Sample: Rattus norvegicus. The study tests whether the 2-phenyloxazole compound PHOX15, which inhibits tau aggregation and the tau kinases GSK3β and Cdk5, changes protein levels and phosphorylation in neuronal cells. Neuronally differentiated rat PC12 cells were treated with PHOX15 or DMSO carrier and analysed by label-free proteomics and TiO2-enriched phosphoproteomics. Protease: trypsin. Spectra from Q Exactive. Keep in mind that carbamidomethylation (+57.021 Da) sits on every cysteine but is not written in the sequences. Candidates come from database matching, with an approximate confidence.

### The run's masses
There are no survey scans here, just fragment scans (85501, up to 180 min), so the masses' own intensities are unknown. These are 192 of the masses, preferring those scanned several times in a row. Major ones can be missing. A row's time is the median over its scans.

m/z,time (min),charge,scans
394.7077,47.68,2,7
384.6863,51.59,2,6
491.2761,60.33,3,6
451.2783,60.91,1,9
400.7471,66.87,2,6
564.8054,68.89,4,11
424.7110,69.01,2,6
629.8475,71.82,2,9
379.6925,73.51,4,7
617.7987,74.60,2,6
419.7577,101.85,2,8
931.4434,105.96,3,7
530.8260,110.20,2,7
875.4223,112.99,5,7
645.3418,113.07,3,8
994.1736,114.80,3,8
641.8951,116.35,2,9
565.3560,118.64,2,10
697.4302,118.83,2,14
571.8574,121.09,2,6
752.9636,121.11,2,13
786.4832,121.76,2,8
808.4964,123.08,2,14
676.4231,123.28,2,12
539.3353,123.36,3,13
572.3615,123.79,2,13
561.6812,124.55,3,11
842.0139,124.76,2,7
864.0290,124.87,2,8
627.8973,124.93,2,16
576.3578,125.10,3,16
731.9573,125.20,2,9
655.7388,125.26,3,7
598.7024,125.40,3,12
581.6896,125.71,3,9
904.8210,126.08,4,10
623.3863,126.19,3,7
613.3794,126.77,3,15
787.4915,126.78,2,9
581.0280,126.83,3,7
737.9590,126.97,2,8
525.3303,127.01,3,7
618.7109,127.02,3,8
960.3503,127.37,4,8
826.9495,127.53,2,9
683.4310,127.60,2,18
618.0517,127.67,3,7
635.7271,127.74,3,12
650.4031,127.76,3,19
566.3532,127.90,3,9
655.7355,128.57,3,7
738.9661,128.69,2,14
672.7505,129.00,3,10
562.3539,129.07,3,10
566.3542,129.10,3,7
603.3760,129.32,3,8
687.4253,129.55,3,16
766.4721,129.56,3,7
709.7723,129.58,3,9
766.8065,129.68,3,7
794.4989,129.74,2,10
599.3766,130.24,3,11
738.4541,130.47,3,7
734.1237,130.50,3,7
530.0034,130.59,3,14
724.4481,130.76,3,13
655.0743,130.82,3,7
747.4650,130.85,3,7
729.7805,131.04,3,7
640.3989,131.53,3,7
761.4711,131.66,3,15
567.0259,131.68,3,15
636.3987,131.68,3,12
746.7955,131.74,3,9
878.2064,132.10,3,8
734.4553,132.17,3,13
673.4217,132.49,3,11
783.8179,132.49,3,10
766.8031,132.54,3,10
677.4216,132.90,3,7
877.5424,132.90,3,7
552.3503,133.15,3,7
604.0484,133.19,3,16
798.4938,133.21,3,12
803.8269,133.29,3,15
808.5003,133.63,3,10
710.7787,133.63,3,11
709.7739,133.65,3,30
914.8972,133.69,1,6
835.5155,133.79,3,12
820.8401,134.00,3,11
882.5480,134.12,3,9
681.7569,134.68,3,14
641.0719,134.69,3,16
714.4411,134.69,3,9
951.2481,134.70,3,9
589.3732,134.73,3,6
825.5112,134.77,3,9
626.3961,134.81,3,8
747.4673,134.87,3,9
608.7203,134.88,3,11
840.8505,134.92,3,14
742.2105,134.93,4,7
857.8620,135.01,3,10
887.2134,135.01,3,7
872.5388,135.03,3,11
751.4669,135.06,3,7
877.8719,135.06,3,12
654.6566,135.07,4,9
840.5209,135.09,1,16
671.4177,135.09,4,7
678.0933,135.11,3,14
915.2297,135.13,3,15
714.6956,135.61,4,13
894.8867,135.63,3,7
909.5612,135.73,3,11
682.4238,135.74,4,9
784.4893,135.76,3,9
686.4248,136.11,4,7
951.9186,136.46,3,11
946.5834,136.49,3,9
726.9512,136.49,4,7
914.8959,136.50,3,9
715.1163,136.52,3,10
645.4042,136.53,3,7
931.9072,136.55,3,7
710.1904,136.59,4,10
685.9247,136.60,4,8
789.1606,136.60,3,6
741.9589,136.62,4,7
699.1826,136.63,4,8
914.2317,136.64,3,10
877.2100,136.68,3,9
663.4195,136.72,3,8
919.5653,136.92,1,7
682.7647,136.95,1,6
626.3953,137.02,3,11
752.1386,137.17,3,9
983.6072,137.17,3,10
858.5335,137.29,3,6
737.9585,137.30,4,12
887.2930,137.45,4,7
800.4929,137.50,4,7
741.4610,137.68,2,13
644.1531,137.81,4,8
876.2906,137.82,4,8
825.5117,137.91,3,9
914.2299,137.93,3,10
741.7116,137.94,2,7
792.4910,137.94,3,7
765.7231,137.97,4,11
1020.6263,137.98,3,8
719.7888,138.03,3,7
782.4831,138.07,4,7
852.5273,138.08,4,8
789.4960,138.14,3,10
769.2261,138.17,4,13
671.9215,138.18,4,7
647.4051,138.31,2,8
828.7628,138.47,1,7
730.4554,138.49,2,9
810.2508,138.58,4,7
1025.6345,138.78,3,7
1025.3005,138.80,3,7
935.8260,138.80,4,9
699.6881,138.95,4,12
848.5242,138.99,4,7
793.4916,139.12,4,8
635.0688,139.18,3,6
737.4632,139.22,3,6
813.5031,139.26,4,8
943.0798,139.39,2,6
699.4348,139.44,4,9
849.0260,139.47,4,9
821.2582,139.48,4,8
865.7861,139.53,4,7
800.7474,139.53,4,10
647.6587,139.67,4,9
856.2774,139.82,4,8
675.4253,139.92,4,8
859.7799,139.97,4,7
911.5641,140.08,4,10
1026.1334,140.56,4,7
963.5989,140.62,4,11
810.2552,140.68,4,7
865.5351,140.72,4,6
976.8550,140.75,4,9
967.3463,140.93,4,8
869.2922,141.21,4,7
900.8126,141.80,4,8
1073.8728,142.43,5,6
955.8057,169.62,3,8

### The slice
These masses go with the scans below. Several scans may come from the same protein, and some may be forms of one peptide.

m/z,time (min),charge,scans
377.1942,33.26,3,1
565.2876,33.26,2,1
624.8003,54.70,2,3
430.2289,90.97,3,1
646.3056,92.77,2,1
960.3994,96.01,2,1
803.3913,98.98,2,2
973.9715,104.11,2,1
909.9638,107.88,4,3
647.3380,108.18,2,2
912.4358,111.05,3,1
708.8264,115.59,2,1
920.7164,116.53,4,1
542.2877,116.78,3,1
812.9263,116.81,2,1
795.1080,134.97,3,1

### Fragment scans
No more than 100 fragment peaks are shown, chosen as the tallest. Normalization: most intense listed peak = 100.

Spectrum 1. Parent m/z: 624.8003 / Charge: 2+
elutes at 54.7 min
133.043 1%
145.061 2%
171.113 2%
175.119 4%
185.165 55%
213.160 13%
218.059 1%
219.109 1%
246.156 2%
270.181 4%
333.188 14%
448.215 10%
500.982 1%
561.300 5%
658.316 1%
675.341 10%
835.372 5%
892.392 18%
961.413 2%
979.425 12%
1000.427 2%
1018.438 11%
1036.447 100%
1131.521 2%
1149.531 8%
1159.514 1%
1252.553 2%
Assigned peaks:
- y1 +R, 175.119
- y2 +A, 246.156
- y3 +S, 333.188
- y4 +D, 448.215
- y5 +L, 561.300
- y6 +N, 675.341
- y7 +C, 835.372
- y8 +G, 892.392
- y9 +S, 979.425
- y10 +G, 1036.447
- y11 +I, 1149.531
- b2 +VI, 213.160
- b3 +G, 270.181
- y6-17, 658.316
- y9-18, 961.413
- y10-18, 1018.438
- y11-18, 1131.521
- a2, 185.165
- internal-GS, 145.061
- internal-IG, 171.113
- internal-GC, 218.059
- immonium C(cam), 133.043
Peptide call: VIGSGCNLDSAR
Match probability: 0.90
Close rivals: nothing close

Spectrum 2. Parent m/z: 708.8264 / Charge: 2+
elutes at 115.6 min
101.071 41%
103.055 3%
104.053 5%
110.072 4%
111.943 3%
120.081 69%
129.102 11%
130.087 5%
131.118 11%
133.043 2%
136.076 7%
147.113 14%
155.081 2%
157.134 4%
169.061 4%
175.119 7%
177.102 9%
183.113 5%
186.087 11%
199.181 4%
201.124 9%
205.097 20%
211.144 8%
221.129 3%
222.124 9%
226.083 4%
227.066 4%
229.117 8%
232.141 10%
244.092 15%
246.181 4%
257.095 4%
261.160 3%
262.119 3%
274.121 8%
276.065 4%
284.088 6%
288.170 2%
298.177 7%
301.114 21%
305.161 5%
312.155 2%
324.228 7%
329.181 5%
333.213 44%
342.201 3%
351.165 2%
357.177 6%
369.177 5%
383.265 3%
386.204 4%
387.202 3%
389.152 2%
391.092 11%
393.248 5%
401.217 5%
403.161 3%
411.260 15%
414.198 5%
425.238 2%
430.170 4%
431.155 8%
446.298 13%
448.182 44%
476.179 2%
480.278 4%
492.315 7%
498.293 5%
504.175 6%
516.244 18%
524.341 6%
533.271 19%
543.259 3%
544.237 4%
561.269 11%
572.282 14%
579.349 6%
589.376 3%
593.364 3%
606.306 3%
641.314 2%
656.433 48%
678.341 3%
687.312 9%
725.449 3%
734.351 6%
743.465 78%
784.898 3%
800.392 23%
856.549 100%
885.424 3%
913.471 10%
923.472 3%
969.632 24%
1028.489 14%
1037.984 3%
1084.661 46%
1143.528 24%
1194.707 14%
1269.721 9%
Assigned peaks:
- y1 +R, 175.119
- y4 +SYF, 572.282
- y5 +D, 687.312
- y6 +L, 800.392
- y7 +I, 913.471
- y9 +DD, 1143.528
- b2 +LC, 274.121
- b3 +D, 389.152
- b4 +D, 504.175
- y2-17, 305.161
- a4, 476.179
- immonium F, 120.081
- immonium C(cam), 133.043
- immonium Y, 136.076
Peptide call: LCDDILDSYFR
Match probability: 0.99
Close rivals: nothing close
Likely co-fragmented peptide: FGQDIISPLLSVK, 2+, precursor 708.91. Ions: y1 147.113, b2 205.097, y2 246.181, y3 333.213, y4 446.298, b4 448.182, b5 561.269, y6 656.433, y7 743.465, y8 856.549, y9 969.632, y10 1084.661

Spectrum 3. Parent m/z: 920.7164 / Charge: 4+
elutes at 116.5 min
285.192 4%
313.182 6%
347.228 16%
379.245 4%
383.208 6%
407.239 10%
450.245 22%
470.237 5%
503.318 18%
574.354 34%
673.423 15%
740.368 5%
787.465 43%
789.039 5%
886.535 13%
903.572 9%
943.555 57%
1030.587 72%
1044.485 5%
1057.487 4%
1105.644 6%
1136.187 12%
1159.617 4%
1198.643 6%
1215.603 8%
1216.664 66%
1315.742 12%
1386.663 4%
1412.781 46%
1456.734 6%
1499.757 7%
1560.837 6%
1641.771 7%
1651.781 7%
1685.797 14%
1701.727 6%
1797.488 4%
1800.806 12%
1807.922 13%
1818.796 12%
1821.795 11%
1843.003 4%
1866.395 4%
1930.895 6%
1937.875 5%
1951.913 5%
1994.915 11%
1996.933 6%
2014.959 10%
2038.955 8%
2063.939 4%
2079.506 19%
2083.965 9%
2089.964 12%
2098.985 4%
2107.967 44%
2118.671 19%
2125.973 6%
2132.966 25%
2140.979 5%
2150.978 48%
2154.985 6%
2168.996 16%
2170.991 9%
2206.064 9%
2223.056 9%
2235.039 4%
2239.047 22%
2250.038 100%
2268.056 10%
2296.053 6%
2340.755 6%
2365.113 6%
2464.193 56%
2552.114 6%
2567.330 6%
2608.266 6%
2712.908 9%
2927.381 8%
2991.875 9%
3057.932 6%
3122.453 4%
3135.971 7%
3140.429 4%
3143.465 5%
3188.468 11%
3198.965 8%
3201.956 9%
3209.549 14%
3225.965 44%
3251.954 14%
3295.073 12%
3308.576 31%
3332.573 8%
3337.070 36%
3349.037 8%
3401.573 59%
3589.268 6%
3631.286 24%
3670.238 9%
Assigned peaks:
- y3 +SLK, 347.228
- y5 +GV, 503.318
- y6 +A, 574.354
- y7 +V, 673.423
- y8 +N, 787.465
- y9 +V, 886.535
- y10 +G, 943.555
- y11 +S, 1030.587
- y12 +W, 1216.664
- y13 +V, 1315.742
- y14 +P, 1412.781
- b3 +(carb)-LGV, 313.182
- b4 +H, 450.245
- b12, 1386.663
- b13 +L, 1499.757
- b15 +GE, 1685.797
- b18 +HGD, 1994.915
- b20 +SS, 2168.996
- b21 +V, 2268.056
- b22 +P, 2365.113
- b22^3, 789.039
- b23 +V, 2464.193
- y12-18, 1198.643
- b19-18, 2063.939
- b20-18, 2150.978
- b21-18, 2250.038
- a3, 285.192
- internal-PVW, 383.208
- internal-PVWS, 470.237
Peptide call: (carb)-LGVHPLSCHGWVLGEHGDSSVPVWSGVNVAGVSLK
Match probability: 0.80
Close rivals: nothing close

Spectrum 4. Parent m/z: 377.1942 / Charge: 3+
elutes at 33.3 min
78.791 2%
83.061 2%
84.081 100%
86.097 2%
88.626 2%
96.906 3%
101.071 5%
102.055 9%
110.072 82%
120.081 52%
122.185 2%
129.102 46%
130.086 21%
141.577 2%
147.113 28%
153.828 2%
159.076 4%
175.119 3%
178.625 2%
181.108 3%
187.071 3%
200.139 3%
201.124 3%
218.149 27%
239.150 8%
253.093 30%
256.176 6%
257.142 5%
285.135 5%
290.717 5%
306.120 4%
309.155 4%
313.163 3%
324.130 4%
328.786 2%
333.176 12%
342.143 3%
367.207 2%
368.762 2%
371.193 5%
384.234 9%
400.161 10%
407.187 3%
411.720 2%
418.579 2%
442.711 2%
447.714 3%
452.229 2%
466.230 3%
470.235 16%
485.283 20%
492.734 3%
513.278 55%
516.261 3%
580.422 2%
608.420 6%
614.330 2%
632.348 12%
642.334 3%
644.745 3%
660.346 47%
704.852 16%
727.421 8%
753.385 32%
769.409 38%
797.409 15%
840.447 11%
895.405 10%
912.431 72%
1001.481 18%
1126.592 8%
Assigned peaks:
- y1 +K, 147.113
- y2 +A, 218.149
- y3 +D, 333.176
- y4 +H, 470.235
- y5^2 +F, 309.155
- b2 +VR, 256.176
- b3 +Q, 384.234
- b4 +E, 513.278
- b4^2, 257.142
- b5 +F, 660.346
- b6 +H, 797.409
- b7 +D, 912.431
- y1-18, 129.102
- y1-17, 130.086
- y2-18, 200.139
- y2-17, 201.124
- y4-18, 452.229
- b2-17, 239.150
- b3-17, 367.207
- b5-18, 642.334
- b7-17, 895.405
- b7-18^2, 447.714
- a4, 485.283
- a5, 632.348
- a6, 769.409
- precursor-18^3, 371.193
- internal-DA-28, 159.076
- internal-DA, 187.071
- internal-HD, 253.093
- internal-FH, 285.135
- internal-HDA, 324.130
- internal-FHD, 400.161
- immonium K-17, 84.081
- immonium Q, 101.071
- immonium E, 102.055
- immonium H, 110.072
Peptide call: VRQEFHDAK
Match probability: 0.90
Close rivals: nothing close

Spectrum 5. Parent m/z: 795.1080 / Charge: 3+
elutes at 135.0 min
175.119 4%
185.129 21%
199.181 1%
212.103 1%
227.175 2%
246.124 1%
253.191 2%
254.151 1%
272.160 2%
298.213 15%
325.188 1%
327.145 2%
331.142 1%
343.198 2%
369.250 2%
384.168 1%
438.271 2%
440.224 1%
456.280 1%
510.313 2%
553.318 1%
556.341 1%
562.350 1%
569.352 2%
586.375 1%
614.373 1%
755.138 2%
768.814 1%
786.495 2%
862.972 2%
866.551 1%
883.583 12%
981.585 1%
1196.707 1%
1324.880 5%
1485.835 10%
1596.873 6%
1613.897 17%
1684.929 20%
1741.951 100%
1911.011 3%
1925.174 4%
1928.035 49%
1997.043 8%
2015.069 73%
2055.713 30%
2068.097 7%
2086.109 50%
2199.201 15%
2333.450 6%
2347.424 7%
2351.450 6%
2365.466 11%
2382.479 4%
Assigned peaks:
- y1 +R, 175.119
- y5, 586.375
- y8 +ALL, 883.583
- y14, 1485.835
- y15 +Q, 1613.897
- y16 +A, 1684.929
- y17 +G, 1741.951
- y18 +W, 1928.035
- y19 +S, 2015.069
- y20 +A, 2086.109
- y21 +L, 2199.201
- b2 +AL, 185.129
- b3 +L, 298.213
- b4 +A, 369.250
- b5 +S, 456.280
- y5-17, 569.352
- y8-17, 866.551
- y9-17, 981.585
- y15-17, 1596.873
- y17-17^2, 862.972
- y18-17, 1911.011
- y19-18, 1997.043
- y20-18, 2068.097
- b5-18, 438.271
- internal-LL-28, 199.181
- internal-LL, 227.175
- internal-LAS-18, 254.151
- internal-LAS, 272.160
- internal-SWG, 331.142
Peptide call: ALLASWGAQDSATLDALLAALRR
Match probability: 0.99
Close rivals: nothing close

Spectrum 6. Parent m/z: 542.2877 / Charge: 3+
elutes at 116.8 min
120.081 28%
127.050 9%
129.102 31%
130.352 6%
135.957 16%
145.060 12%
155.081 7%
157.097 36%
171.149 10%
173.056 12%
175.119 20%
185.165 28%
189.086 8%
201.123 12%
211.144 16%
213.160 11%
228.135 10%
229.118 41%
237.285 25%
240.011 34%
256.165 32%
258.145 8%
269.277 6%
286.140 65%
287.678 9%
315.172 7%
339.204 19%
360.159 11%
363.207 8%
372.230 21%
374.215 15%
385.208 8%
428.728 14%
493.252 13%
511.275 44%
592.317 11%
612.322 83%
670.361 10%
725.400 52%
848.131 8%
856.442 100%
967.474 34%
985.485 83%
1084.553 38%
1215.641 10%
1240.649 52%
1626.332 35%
Assigned peaks:
- y1 +R, 175.119
- y3 +QA, 374.215
- y4 +H, 511.275
- y5 +T, 612.322
- y6 +L, 725.400
- y6^2, 363.207
- y7 +M, 856.442
- y7^2, 428.728
- y8 +E, 985.485
- y8^2, 493.252
- y9 +V, 1084.553
- y10^2 +V, 592.317
- y11 +G, 1240.649
- y12^2 +V, 670.361
- b2 +GD, 173.056
- b3 +L, 286.140
- b4 +V, 385.208
- y8-18, 967.474
- a2, 145.060
- a3, 258.145
- internal-VG-28, 129.102
- internal-VG, 157.097
- internal-LV-28, 185.165
- internal-DL-28, 201.123
- internal-LV, 213.160
- internal-DL, 229.118
- internal-VGV, 256.165
- internal-VEM, 360.159
Peptide call: GDLVGVVEMLTHQAR
Match probability: 0.99
Close rivals: nothing close

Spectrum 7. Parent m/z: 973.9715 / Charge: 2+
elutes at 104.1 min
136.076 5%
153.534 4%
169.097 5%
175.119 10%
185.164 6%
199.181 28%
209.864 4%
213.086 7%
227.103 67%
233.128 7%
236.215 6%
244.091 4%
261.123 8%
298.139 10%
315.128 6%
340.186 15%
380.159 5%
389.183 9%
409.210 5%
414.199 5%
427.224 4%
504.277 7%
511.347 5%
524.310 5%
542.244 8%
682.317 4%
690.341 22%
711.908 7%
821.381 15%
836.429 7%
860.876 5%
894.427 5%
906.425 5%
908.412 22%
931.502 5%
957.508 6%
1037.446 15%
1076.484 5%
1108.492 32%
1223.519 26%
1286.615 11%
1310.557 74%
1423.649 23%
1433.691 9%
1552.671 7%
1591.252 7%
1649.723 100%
Assigned peaks:
- y1 +R, 175.119
- y4 +ETV, 504.277
- y6 +GE, 690.341
- y7 +M, 821.381
- y8 +S, 908.412
- y9 +E, 1037.446
- y10 +A, 1108.492
- y11 +D, 1223.519
- y12 +S, 1310.557
- y13 +L, 1423.649
- y14 +E, 1552.671
- y15 +P, 1649.723
- y16^2 +A, 860.876
- b5, 524.310
- a2, 199.181
- internal-AP, 169.097
- internal-PE, 227.103
- internal-APE, 298.139
- internal-PEL, 340.186
- internal-PELSD, 542.244
Peptide call: LLAPELSDAESMGEETVR
Match probability: 0.99
Close rivals: nothing close

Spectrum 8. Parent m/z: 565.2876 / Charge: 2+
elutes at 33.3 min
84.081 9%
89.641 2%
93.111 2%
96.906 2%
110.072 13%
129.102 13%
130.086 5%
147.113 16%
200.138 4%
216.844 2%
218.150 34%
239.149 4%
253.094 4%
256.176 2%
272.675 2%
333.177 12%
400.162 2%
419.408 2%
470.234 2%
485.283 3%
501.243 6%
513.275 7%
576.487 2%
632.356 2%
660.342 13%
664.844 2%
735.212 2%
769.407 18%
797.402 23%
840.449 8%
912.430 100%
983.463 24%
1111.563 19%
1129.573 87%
The same neutral mass as scan 4, at another charge and at about the same time. Shared peaks include that scan's b4, b5, b6, b7, y1, y2, y3 and y4.
Assigned peaks:
- y1 +K, 147.113
- y2 +A, 218.150
- y3 +D, 333.177
- y4 +H, 470.234
- b2 +VR, 256.176
- b4 +QE, 513.275
- b5 +F, 660.342
- b6 +H, 797.402
- b7 +D, 912.430
- b8 +A, 983.463
- y1-18, 129.102
- y1-17, 130.086
- y2-18, 200.138
- b2-17, 239.149
- a4, 485.283
- a6, 769.407
- precursor, 1129.573
- internal-HD, 253.094
- internal-FHD, 400.162
- immonium K-17, 84.081
- immonium H, 110.072
Peptide call: VRQEFHDAK
Match probability: 0.90
Close rivals: nothing close

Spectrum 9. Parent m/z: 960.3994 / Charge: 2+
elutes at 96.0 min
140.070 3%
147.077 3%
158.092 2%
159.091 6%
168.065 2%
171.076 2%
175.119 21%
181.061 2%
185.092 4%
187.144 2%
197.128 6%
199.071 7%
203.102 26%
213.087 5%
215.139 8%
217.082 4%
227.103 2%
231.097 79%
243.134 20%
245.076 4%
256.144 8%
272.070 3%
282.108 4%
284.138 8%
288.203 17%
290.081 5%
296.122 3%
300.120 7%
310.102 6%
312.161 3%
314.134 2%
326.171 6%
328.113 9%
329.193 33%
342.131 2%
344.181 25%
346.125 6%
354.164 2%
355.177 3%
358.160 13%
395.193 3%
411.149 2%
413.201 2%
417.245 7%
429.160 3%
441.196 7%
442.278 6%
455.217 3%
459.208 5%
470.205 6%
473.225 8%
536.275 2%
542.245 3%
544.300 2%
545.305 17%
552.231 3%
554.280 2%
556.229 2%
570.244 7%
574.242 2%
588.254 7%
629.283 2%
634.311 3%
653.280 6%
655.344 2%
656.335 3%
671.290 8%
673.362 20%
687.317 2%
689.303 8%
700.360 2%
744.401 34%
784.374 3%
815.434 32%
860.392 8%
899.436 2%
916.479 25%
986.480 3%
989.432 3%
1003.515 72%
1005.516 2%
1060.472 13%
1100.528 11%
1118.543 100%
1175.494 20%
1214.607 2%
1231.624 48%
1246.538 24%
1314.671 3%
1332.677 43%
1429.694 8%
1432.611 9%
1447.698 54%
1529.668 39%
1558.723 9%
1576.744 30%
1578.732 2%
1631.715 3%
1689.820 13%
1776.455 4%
Assigned peaks:
- y1 +R, 175.119
- y3 +PG, 329.193
- y4 +I, 442.278
- y6 +EE, 700.360
- y7 +C, 860.392
- y8 +E, 989.432
- y9 +A, 1060.472
- y10 +D, 1175.494
- y10^2, 588.254
- y11 +A, 1246.538
- y12 +W, 1432.611
- y13 +P, 1529.668
- b2 +EC, 290.081
- y1-17, 158.092
- b2-18, 272.070
- immonium W, 159.091
Peptide call: ECTPWADAECEEIPGR
Match probability: 0.99
Close rivals: nothing close

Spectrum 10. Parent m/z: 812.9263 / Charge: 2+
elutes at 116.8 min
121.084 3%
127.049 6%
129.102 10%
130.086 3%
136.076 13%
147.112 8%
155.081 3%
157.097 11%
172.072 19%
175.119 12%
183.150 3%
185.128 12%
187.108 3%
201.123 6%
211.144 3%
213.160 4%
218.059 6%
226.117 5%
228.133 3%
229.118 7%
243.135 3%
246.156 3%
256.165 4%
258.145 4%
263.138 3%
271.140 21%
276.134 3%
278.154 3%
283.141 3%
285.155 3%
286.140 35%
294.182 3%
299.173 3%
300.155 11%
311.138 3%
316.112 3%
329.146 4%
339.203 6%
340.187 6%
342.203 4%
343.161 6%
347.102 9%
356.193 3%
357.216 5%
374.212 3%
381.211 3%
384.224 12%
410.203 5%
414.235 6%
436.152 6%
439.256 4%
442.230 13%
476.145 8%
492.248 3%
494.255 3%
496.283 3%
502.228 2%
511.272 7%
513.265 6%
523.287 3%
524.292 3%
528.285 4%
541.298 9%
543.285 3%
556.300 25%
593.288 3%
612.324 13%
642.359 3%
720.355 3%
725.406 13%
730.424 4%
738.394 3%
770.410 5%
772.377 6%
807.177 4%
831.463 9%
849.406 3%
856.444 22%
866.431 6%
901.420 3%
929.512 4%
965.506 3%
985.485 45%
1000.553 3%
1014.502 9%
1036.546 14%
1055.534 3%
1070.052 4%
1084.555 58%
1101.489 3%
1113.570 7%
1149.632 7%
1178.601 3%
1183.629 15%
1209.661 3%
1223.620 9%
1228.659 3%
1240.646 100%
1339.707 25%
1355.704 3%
Same neutral mass as scan 6, at another charge and at about the same time. Recurring here: that scan's y3, y4, y5, y6, y7, y8, y9 and y11.
Assigned peaks:
- y1 +R, 175.119
- y2 +A, 246.156
- y3 +Q, 374.212
- y4 +H, 511.272
- y5 +T, 612.324
- y6 +L, 725.406
- y7 +M, 856.444
- y8 +E, 985.485
- y9 +V, 1084.555
- y10 +V, 1183.629
- y11 +G, 1240.646
- y12 +V, 1339.707
- b3 +GDL, 286.140
- b5 +VG, 442.230
- b6 +V, 541.298
- y11-17, 1223.620
- b6-18, 523.287
- a3, 258.145
- a5, 414.235
- internal-VG-28, 129.102
- internal-VG, 157.097
- internal-DL-28, 201.123
- internal-LV, 213.160
- internal-DL, 229.118
- internal-VGV, 256.165
Peptide call: GDLVGVVEMLTHQAR
Match probability: 0.99
Close rivals: nothing close
Likely co-fragmented peptide: CGEEIAVQFVDMVK, 2+, precursor 812.89. Ions: y1 147.112, b2 218.059, b3 347.102, b4 476.145, y4 492.248, y8 965.506, y9 1036.546, y10 1149.632

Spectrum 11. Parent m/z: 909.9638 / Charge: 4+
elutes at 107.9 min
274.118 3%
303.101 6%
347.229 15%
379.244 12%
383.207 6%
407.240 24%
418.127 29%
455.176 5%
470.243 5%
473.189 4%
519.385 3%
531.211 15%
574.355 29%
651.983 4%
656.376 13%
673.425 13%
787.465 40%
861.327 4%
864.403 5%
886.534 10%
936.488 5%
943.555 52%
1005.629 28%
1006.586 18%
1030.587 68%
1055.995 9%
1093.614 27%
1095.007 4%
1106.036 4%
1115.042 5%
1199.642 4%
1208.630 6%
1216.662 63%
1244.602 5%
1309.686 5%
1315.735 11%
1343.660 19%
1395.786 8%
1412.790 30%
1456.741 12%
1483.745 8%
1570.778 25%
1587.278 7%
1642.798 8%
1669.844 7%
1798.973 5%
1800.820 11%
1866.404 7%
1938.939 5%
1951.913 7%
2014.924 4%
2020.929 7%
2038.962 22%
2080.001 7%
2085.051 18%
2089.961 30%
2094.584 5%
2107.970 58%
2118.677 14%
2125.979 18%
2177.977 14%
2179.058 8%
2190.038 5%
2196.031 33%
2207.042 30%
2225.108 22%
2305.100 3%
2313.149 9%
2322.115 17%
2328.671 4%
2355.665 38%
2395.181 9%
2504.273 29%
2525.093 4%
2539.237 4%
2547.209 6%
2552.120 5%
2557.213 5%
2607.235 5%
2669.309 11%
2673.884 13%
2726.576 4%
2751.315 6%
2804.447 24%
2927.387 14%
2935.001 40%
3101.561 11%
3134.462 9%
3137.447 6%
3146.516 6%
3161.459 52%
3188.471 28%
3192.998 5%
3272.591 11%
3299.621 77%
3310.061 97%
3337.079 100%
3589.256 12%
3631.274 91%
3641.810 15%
Assigned peaks:
- y3 +SLK, 347.229
- y6 +AGV, 574.355
- y7 +V, 673.425
- y8 +N, 787.465
- y9 +V, 886.534
- y10 +G, 943.555
- y11 +S, 1030.587
- y12 +W, 1216.662
- y13 +V, 1315.735
- y14 +P, 1412.790
- b4, 407.240
- b11, 1244.602
- b12 +V, 1343.660
- b13 +L, 1456.741
- b15 +GE, 1642.798
- b18 +HGD, 1951.913
- b19 +S, 2038.962
- b20 +S, 2125.979
- b22 +VP, 2322.115
- b24 +VW, 2607.235
- b26 +SG, 2751.315
- y12-17, 1199.642
- y14-17, 1395.786
- y26-18^2, 1309.686
- b19-18, 2020.929
- b20-18, 2107.970
- b21-18, 2207.042
- b31-18^2, 1587.278
- b32-18, 3272.591
- a4, 379.244
- internal-PVW, 383.207
Peptide call: LGVHPLSCHGWVLGEHGDSSVPVWSGVNVAGVSLK
Match probability: 0.99
Close rivals: nothing close

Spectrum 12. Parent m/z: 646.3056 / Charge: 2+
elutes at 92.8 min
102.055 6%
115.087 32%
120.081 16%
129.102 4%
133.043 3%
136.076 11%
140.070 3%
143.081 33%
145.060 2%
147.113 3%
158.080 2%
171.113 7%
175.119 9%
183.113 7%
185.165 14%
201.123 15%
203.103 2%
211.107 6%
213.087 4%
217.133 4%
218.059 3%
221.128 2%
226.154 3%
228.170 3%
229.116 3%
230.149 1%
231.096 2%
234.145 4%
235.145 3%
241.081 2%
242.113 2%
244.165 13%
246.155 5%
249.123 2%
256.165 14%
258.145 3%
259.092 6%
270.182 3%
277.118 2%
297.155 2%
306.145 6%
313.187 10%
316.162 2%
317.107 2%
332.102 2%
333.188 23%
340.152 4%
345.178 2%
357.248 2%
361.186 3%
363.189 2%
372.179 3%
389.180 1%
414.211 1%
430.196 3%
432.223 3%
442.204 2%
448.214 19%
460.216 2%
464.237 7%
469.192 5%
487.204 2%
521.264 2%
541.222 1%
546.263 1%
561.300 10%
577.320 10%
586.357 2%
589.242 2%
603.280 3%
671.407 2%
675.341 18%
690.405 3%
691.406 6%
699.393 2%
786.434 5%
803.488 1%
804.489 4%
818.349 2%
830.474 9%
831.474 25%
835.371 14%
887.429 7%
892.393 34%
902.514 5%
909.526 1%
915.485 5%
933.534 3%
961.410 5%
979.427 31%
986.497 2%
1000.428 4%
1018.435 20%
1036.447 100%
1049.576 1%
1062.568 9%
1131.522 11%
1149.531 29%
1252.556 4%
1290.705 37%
Relative to scan 1, this peptide measures about 43.01 Da heavier. Shared peaks include scan 1's y4, y5, y6, y7, y8, y9, y10 and y11. Shifted by that mass: that scan's b2 to 256.165, b3 to 313.187.
Assigned peaks:
- y1 +R, 175.119
- y2 +A, 246.155
- y3 +S, 333.188
- y4 +D, 448.214
- y5 +L, 561.300
- y6 +N, 675.341
- y7 +C, 835.371
- y8 +G, 892.393
- y9 +S, 979.427
- y10 +G, 1036.447
- y11 +I, 1149.531
- b1 +(carb)-V, 143.081
- b2 +I, 256.165
- b3 +G, 313.187
- y3-17, 316.162
- y7-17, 818.349
- y9-18, 961.410
- y10-18, 1018.435
- y11-18, 1131.522
- a1, 115.087
- a2, 228.170
- internal-GS, 145.060
- internal-IG, 171.113
- internal-LD-28, 201.123
- internal-GC, 218.059
- internal-LD, 229.116
- internal-IGS, 258.145
- internal-GCN, 332.102
- internal-NLDS, 430.196
- immonium C(cam), 133.043
Peptide call: (carb)-VIGSGCNLDSAR
Match probability: 0.85
Close rivals: nothing close

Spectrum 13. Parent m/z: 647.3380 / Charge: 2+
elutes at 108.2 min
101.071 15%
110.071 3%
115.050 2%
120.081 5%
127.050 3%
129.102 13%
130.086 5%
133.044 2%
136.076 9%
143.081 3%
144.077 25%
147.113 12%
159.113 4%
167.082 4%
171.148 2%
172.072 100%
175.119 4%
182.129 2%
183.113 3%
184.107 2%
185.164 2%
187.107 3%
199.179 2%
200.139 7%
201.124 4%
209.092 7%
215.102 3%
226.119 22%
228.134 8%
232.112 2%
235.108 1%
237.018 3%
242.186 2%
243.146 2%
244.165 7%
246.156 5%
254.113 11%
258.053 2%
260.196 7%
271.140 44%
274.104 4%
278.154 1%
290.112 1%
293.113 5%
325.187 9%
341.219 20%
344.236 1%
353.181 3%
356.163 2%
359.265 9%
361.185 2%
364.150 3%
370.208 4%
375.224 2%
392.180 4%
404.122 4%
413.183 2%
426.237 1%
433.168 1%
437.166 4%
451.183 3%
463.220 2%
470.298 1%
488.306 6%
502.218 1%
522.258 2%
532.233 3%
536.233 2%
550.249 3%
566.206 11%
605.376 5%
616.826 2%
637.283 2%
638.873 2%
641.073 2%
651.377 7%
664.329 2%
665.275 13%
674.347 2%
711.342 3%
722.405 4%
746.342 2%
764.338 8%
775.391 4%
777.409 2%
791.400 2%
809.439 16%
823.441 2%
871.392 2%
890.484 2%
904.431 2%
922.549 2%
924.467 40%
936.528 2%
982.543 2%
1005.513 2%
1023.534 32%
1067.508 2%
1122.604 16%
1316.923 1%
Assigned peaks:
- y1 +K, 147.113
- y2 +I, 260.196
- y3 +V, 359.265
- y4 +E, 488.306
- y5 +Y, 651.377
- y6 +A, 722.405
- y7 +S, 809.439
- y8 +D, 924.467
- y9 +V, 1023.534
- y10 +V, 1122.604
- b1 +(carb)-Q, 172.072
- b2 +V, 271.140
- b3 +V, 370.208
- y1-18, 129.102
- y1-17, 130.086
- y2-18, 242.186
- y4-18, 470.298
- b2-17, 254.113
- b3-17, 353.181
- a1, 144.077
- a2, 243.146
- internal-VD-28, 187.107
- internal-VD, 215.102
- internal-AY, 235.108
- internal-DSA, 274.104
- internal-YE, 293.113
- internal-AYE, 364.150
- internal-YEV, 392.180
- internal-DSAY, 437.166
- internal-SAYE, 451.183
- internal-AYEV, 463.220
- immonium Q, 101.071
- immonium Y, 136.076
Peptide call: (carb)-QVVDSAYEVIK
Match probability: 0.90
Close rivals: nothing close

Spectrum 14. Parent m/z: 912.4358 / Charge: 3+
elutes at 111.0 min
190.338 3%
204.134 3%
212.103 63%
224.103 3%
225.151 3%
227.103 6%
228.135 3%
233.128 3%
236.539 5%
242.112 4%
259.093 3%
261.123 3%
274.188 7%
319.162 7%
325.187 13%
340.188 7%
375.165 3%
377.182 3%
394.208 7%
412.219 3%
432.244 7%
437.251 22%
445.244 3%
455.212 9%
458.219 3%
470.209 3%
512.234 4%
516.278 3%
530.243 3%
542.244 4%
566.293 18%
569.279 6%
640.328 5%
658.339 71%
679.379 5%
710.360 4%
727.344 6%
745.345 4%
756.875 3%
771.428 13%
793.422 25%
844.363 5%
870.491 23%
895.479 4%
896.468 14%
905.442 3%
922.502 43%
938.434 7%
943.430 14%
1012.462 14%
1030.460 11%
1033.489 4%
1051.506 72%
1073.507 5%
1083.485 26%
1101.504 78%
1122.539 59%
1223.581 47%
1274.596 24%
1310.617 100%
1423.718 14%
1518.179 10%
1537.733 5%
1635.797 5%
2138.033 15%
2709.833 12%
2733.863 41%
Assigned peaks:
- y2 +VR, 274.188
- y3 +Y, 437.251
- y4 +E, 566.293
- y5 +L, 679.379
- y5^2, 340.188
- y6 +N, 793.422
- y8 +EE, 1051.506
- y9 +A, 1122.539
- y10 +T, 1223.581
- y11 +S, 1310.617
- y12 +L, 1423.718
- y13 +N, 1537.733
- b2 +YP, 261.123
- b3 +N, 375.165
- b5 +PP, 569.279
- b8 +MGS, 844.363
- b9 +V, 943.430
- b10 +S, 1030.460
- b11 +A, 1101.504
- y7-17, 905.442
- y8-18, 1033.489
- b10-18, 1012.462
- b11-18, 1083.485
- a2, 233.128
- a11, 1073.507
- internal-PN, 212.103
- internal-NL, 228.135
- internal-EE, 259.093
- internal-PNL, 325.187
- internal-PNLS, 412.219
- internal-PPMGS, 470.209
Peptide call: YPNPPMGSVSAPNLSTAEENLEYVR
Match probability: 0.99
Close rivals: nothing close

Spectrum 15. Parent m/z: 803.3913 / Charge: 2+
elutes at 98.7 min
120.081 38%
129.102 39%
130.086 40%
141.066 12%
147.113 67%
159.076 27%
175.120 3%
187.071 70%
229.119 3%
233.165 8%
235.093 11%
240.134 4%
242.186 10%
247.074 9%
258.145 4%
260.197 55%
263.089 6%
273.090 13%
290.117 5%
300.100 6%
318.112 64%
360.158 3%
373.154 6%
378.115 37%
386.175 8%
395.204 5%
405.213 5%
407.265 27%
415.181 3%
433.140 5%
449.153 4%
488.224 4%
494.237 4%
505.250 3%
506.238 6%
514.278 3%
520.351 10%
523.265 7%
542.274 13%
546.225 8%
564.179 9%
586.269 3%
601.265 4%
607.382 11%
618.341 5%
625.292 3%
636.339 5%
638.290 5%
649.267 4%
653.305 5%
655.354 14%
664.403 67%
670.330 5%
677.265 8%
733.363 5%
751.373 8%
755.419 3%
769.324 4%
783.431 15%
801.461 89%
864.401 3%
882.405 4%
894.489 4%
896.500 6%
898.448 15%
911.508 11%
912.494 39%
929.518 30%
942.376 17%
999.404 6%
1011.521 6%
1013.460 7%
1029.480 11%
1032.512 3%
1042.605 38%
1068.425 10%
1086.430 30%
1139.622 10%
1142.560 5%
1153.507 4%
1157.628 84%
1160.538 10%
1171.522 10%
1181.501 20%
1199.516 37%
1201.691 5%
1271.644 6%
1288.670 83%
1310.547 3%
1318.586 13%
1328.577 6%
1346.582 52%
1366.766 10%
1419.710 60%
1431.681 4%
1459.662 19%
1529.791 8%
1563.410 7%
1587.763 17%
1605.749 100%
Assigned peaks:
- y1 +K, 147.113
- y2 +L, 260.197
- y3 +F, 407.265
- y4 +L, 520.351
- y5 +S, 607.382
- y6 +G, 664.403
- y7 +H, 801.461
- y8 +Q, 929.518
- y9 +L, 1042.605
- y10 +D, 1157.628
- y11 +M, 1288.670
- y12 +M, 1419.710
- b2 +GE, 187.071
- b3 +M, 318.112
- b4 +M, 449.153
- b5 +D, 564.179
- b6 +L, 677.265
- b8 +QH, 942.376
- b9 +G, 999.404
- b10 +S, 1086.430
- b11 +L, 1199.516
- b12 +F, 1346.582
- b13 +L, 1459.662
- y1-18, 129.102
- y1-17, 130.086
- y2-18, 242.186
- y8-18, 911.508
- y8-17, 912.494
- y10-18, 1139.622
- y11-17, 1271.644
- b3-18, 300.100
- b10-18, 1068.425
- b11-18, 1181.501
- b12-18, 1328.577
- a2, 159.076
- a3, 290.117
- a6, 649.267
- a11, 1171.522
- a12, 1318.586
- a13, 1431.681
- internal-DL, 229.119
- internal-MM-28, 235.093
- internal-GSL-18, 240.134
- internal-MD, 247.074
- internal-GSL, 258.145
- internal-MM, 263.089
- internal-MDL, 360.158
- internal-MMD, 378.115
- internal-HGSL, 395.204
- internal-GSLF, 405.213
- internal-DLQH, 494.237
- immonium F, 120.081
Peptide call: GEMMDLQHGSLFLK
Match probability: 0.99
Close rivals: nothing close

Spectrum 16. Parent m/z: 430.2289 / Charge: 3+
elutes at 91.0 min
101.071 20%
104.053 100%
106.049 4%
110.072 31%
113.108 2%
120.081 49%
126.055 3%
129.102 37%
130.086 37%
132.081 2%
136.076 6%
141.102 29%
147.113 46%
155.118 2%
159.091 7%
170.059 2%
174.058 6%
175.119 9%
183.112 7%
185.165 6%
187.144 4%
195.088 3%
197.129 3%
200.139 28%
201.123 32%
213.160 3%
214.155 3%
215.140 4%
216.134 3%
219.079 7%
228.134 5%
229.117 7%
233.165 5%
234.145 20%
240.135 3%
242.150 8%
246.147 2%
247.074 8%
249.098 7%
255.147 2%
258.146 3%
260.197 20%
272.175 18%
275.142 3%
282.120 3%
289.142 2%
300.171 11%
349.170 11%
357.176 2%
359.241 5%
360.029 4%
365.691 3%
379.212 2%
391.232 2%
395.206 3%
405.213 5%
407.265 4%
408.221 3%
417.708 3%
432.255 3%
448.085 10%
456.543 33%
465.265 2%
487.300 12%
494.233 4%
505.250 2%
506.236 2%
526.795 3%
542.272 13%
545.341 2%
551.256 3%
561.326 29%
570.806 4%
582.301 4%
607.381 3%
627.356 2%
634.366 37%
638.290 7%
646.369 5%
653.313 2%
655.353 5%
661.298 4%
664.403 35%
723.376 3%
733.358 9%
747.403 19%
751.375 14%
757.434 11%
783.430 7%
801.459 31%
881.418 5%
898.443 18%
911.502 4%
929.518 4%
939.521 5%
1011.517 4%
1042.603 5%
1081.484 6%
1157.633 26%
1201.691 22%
Compared with scan 15, the neutral mass is about 317.10 Da lighter. Shared peaks include that scan's y2, y3, y5, y6, y7, y8, y9 and y10. Moved by the same mass: scan 15's b5 to 247.074 (b2 here).
Assigned peaks:
- y1 +K, 147.113
- y2 +L, 260.197
- y3 +F, 407.265
- y5 +SL, 607.381
- y6 +G, 664.403
- y7 +H, 801.459
- y8 +Q, 929.518
- y8^2, 465.265
- y9 +L, 1042.603
- y10 +D, 1157.633
- b2 +MD, 247.074
- y1-18, 129.102
- y1-17, 130.086
- y8-18, 911.502
- y10-17^2, 570.806
- b9-18^2, 506.236
- a2, 219.079
- internal-GSL-18, 240.135
- internal-GSL, 258.146
- internal-HGS, 282.120
- internal-DLQ, 357.176
- internal-HGSL, 395.206
- internal-GSLF, 405.213
- internal-DLQH, 494.233
- immonium Q, 101.071
- immonium M, 104.053
- immonium H, 110.072
- immonium F, 120.081
Peptide call: MDLQHGSLFLK
Match probability: 0.99
Close rivals: nothing close

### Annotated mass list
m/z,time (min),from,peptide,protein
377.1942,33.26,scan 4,VRQEFHDAK,Tars1
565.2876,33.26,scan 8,VRQEFHDAK,Tars1
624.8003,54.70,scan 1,VIGSGCNLDSAR,Ldha (or a close relative)
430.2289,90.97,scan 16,MDLQHGSLFLK,Ldha
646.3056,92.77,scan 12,(carb)-VIGSGCNLDSAR,Ldha (or a close relative)
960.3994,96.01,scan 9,ECTPWADAECEEIPGR,Ngfr
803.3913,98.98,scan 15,GEMMDLQHGSLFLK,Ldha
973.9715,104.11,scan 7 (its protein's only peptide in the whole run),LLAPELSDAESMGEETVR,Pih1d1 (rests on one peptide)
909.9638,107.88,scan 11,LGVHPLSCHGWVLGEHGDSSVPVWSGVNVAGVSLK,Ldha
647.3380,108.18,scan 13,(carb)-QVVDSAYEVIK,Ldha
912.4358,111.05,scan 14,YPNPPMGSVSAPNLSTAEENLEYVR,Crkl
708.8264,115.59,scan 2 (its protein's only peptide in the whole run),LCDDILDSYFR,Mtx3 (rests on one peptide)
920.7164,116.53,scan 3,(carb)-LGVHPLSCHGWVLGEHGDSSVPVWSGVNVAGVSLK (uncertain),"Ldha, if the peptide is right"
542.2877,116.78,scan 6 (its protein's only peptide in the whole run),GDLVGVVEMLTHQAR,Pnpla7 (rests on one peptide)
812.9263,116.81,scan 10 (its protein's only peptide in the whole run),GDLVGVVEMLTHQAR,Pnpla7 (rests on one peptide)
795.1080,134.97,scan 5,ALLASWGAQDSATLDALLAALRR,Ngfr

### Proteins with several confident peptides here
- Scans 1, 11, 12, 13, 15 and 16: 5 peptides of L-lactate dehydrogenase A chain (Ldha, P04642). These scans cover residues 60-73, 158-169, 178-212 and 233-243 of its 332 residues. 1 of the peptides could also come from a close relative. Scan 3 may belong here too.
- Scans 5 and 9: 2 peptides of Tumor necrosis factor receptor superfamily member 16 (Ngfr, P07174). These scans cover residues 180-195 and 383-405 of its 425 residues.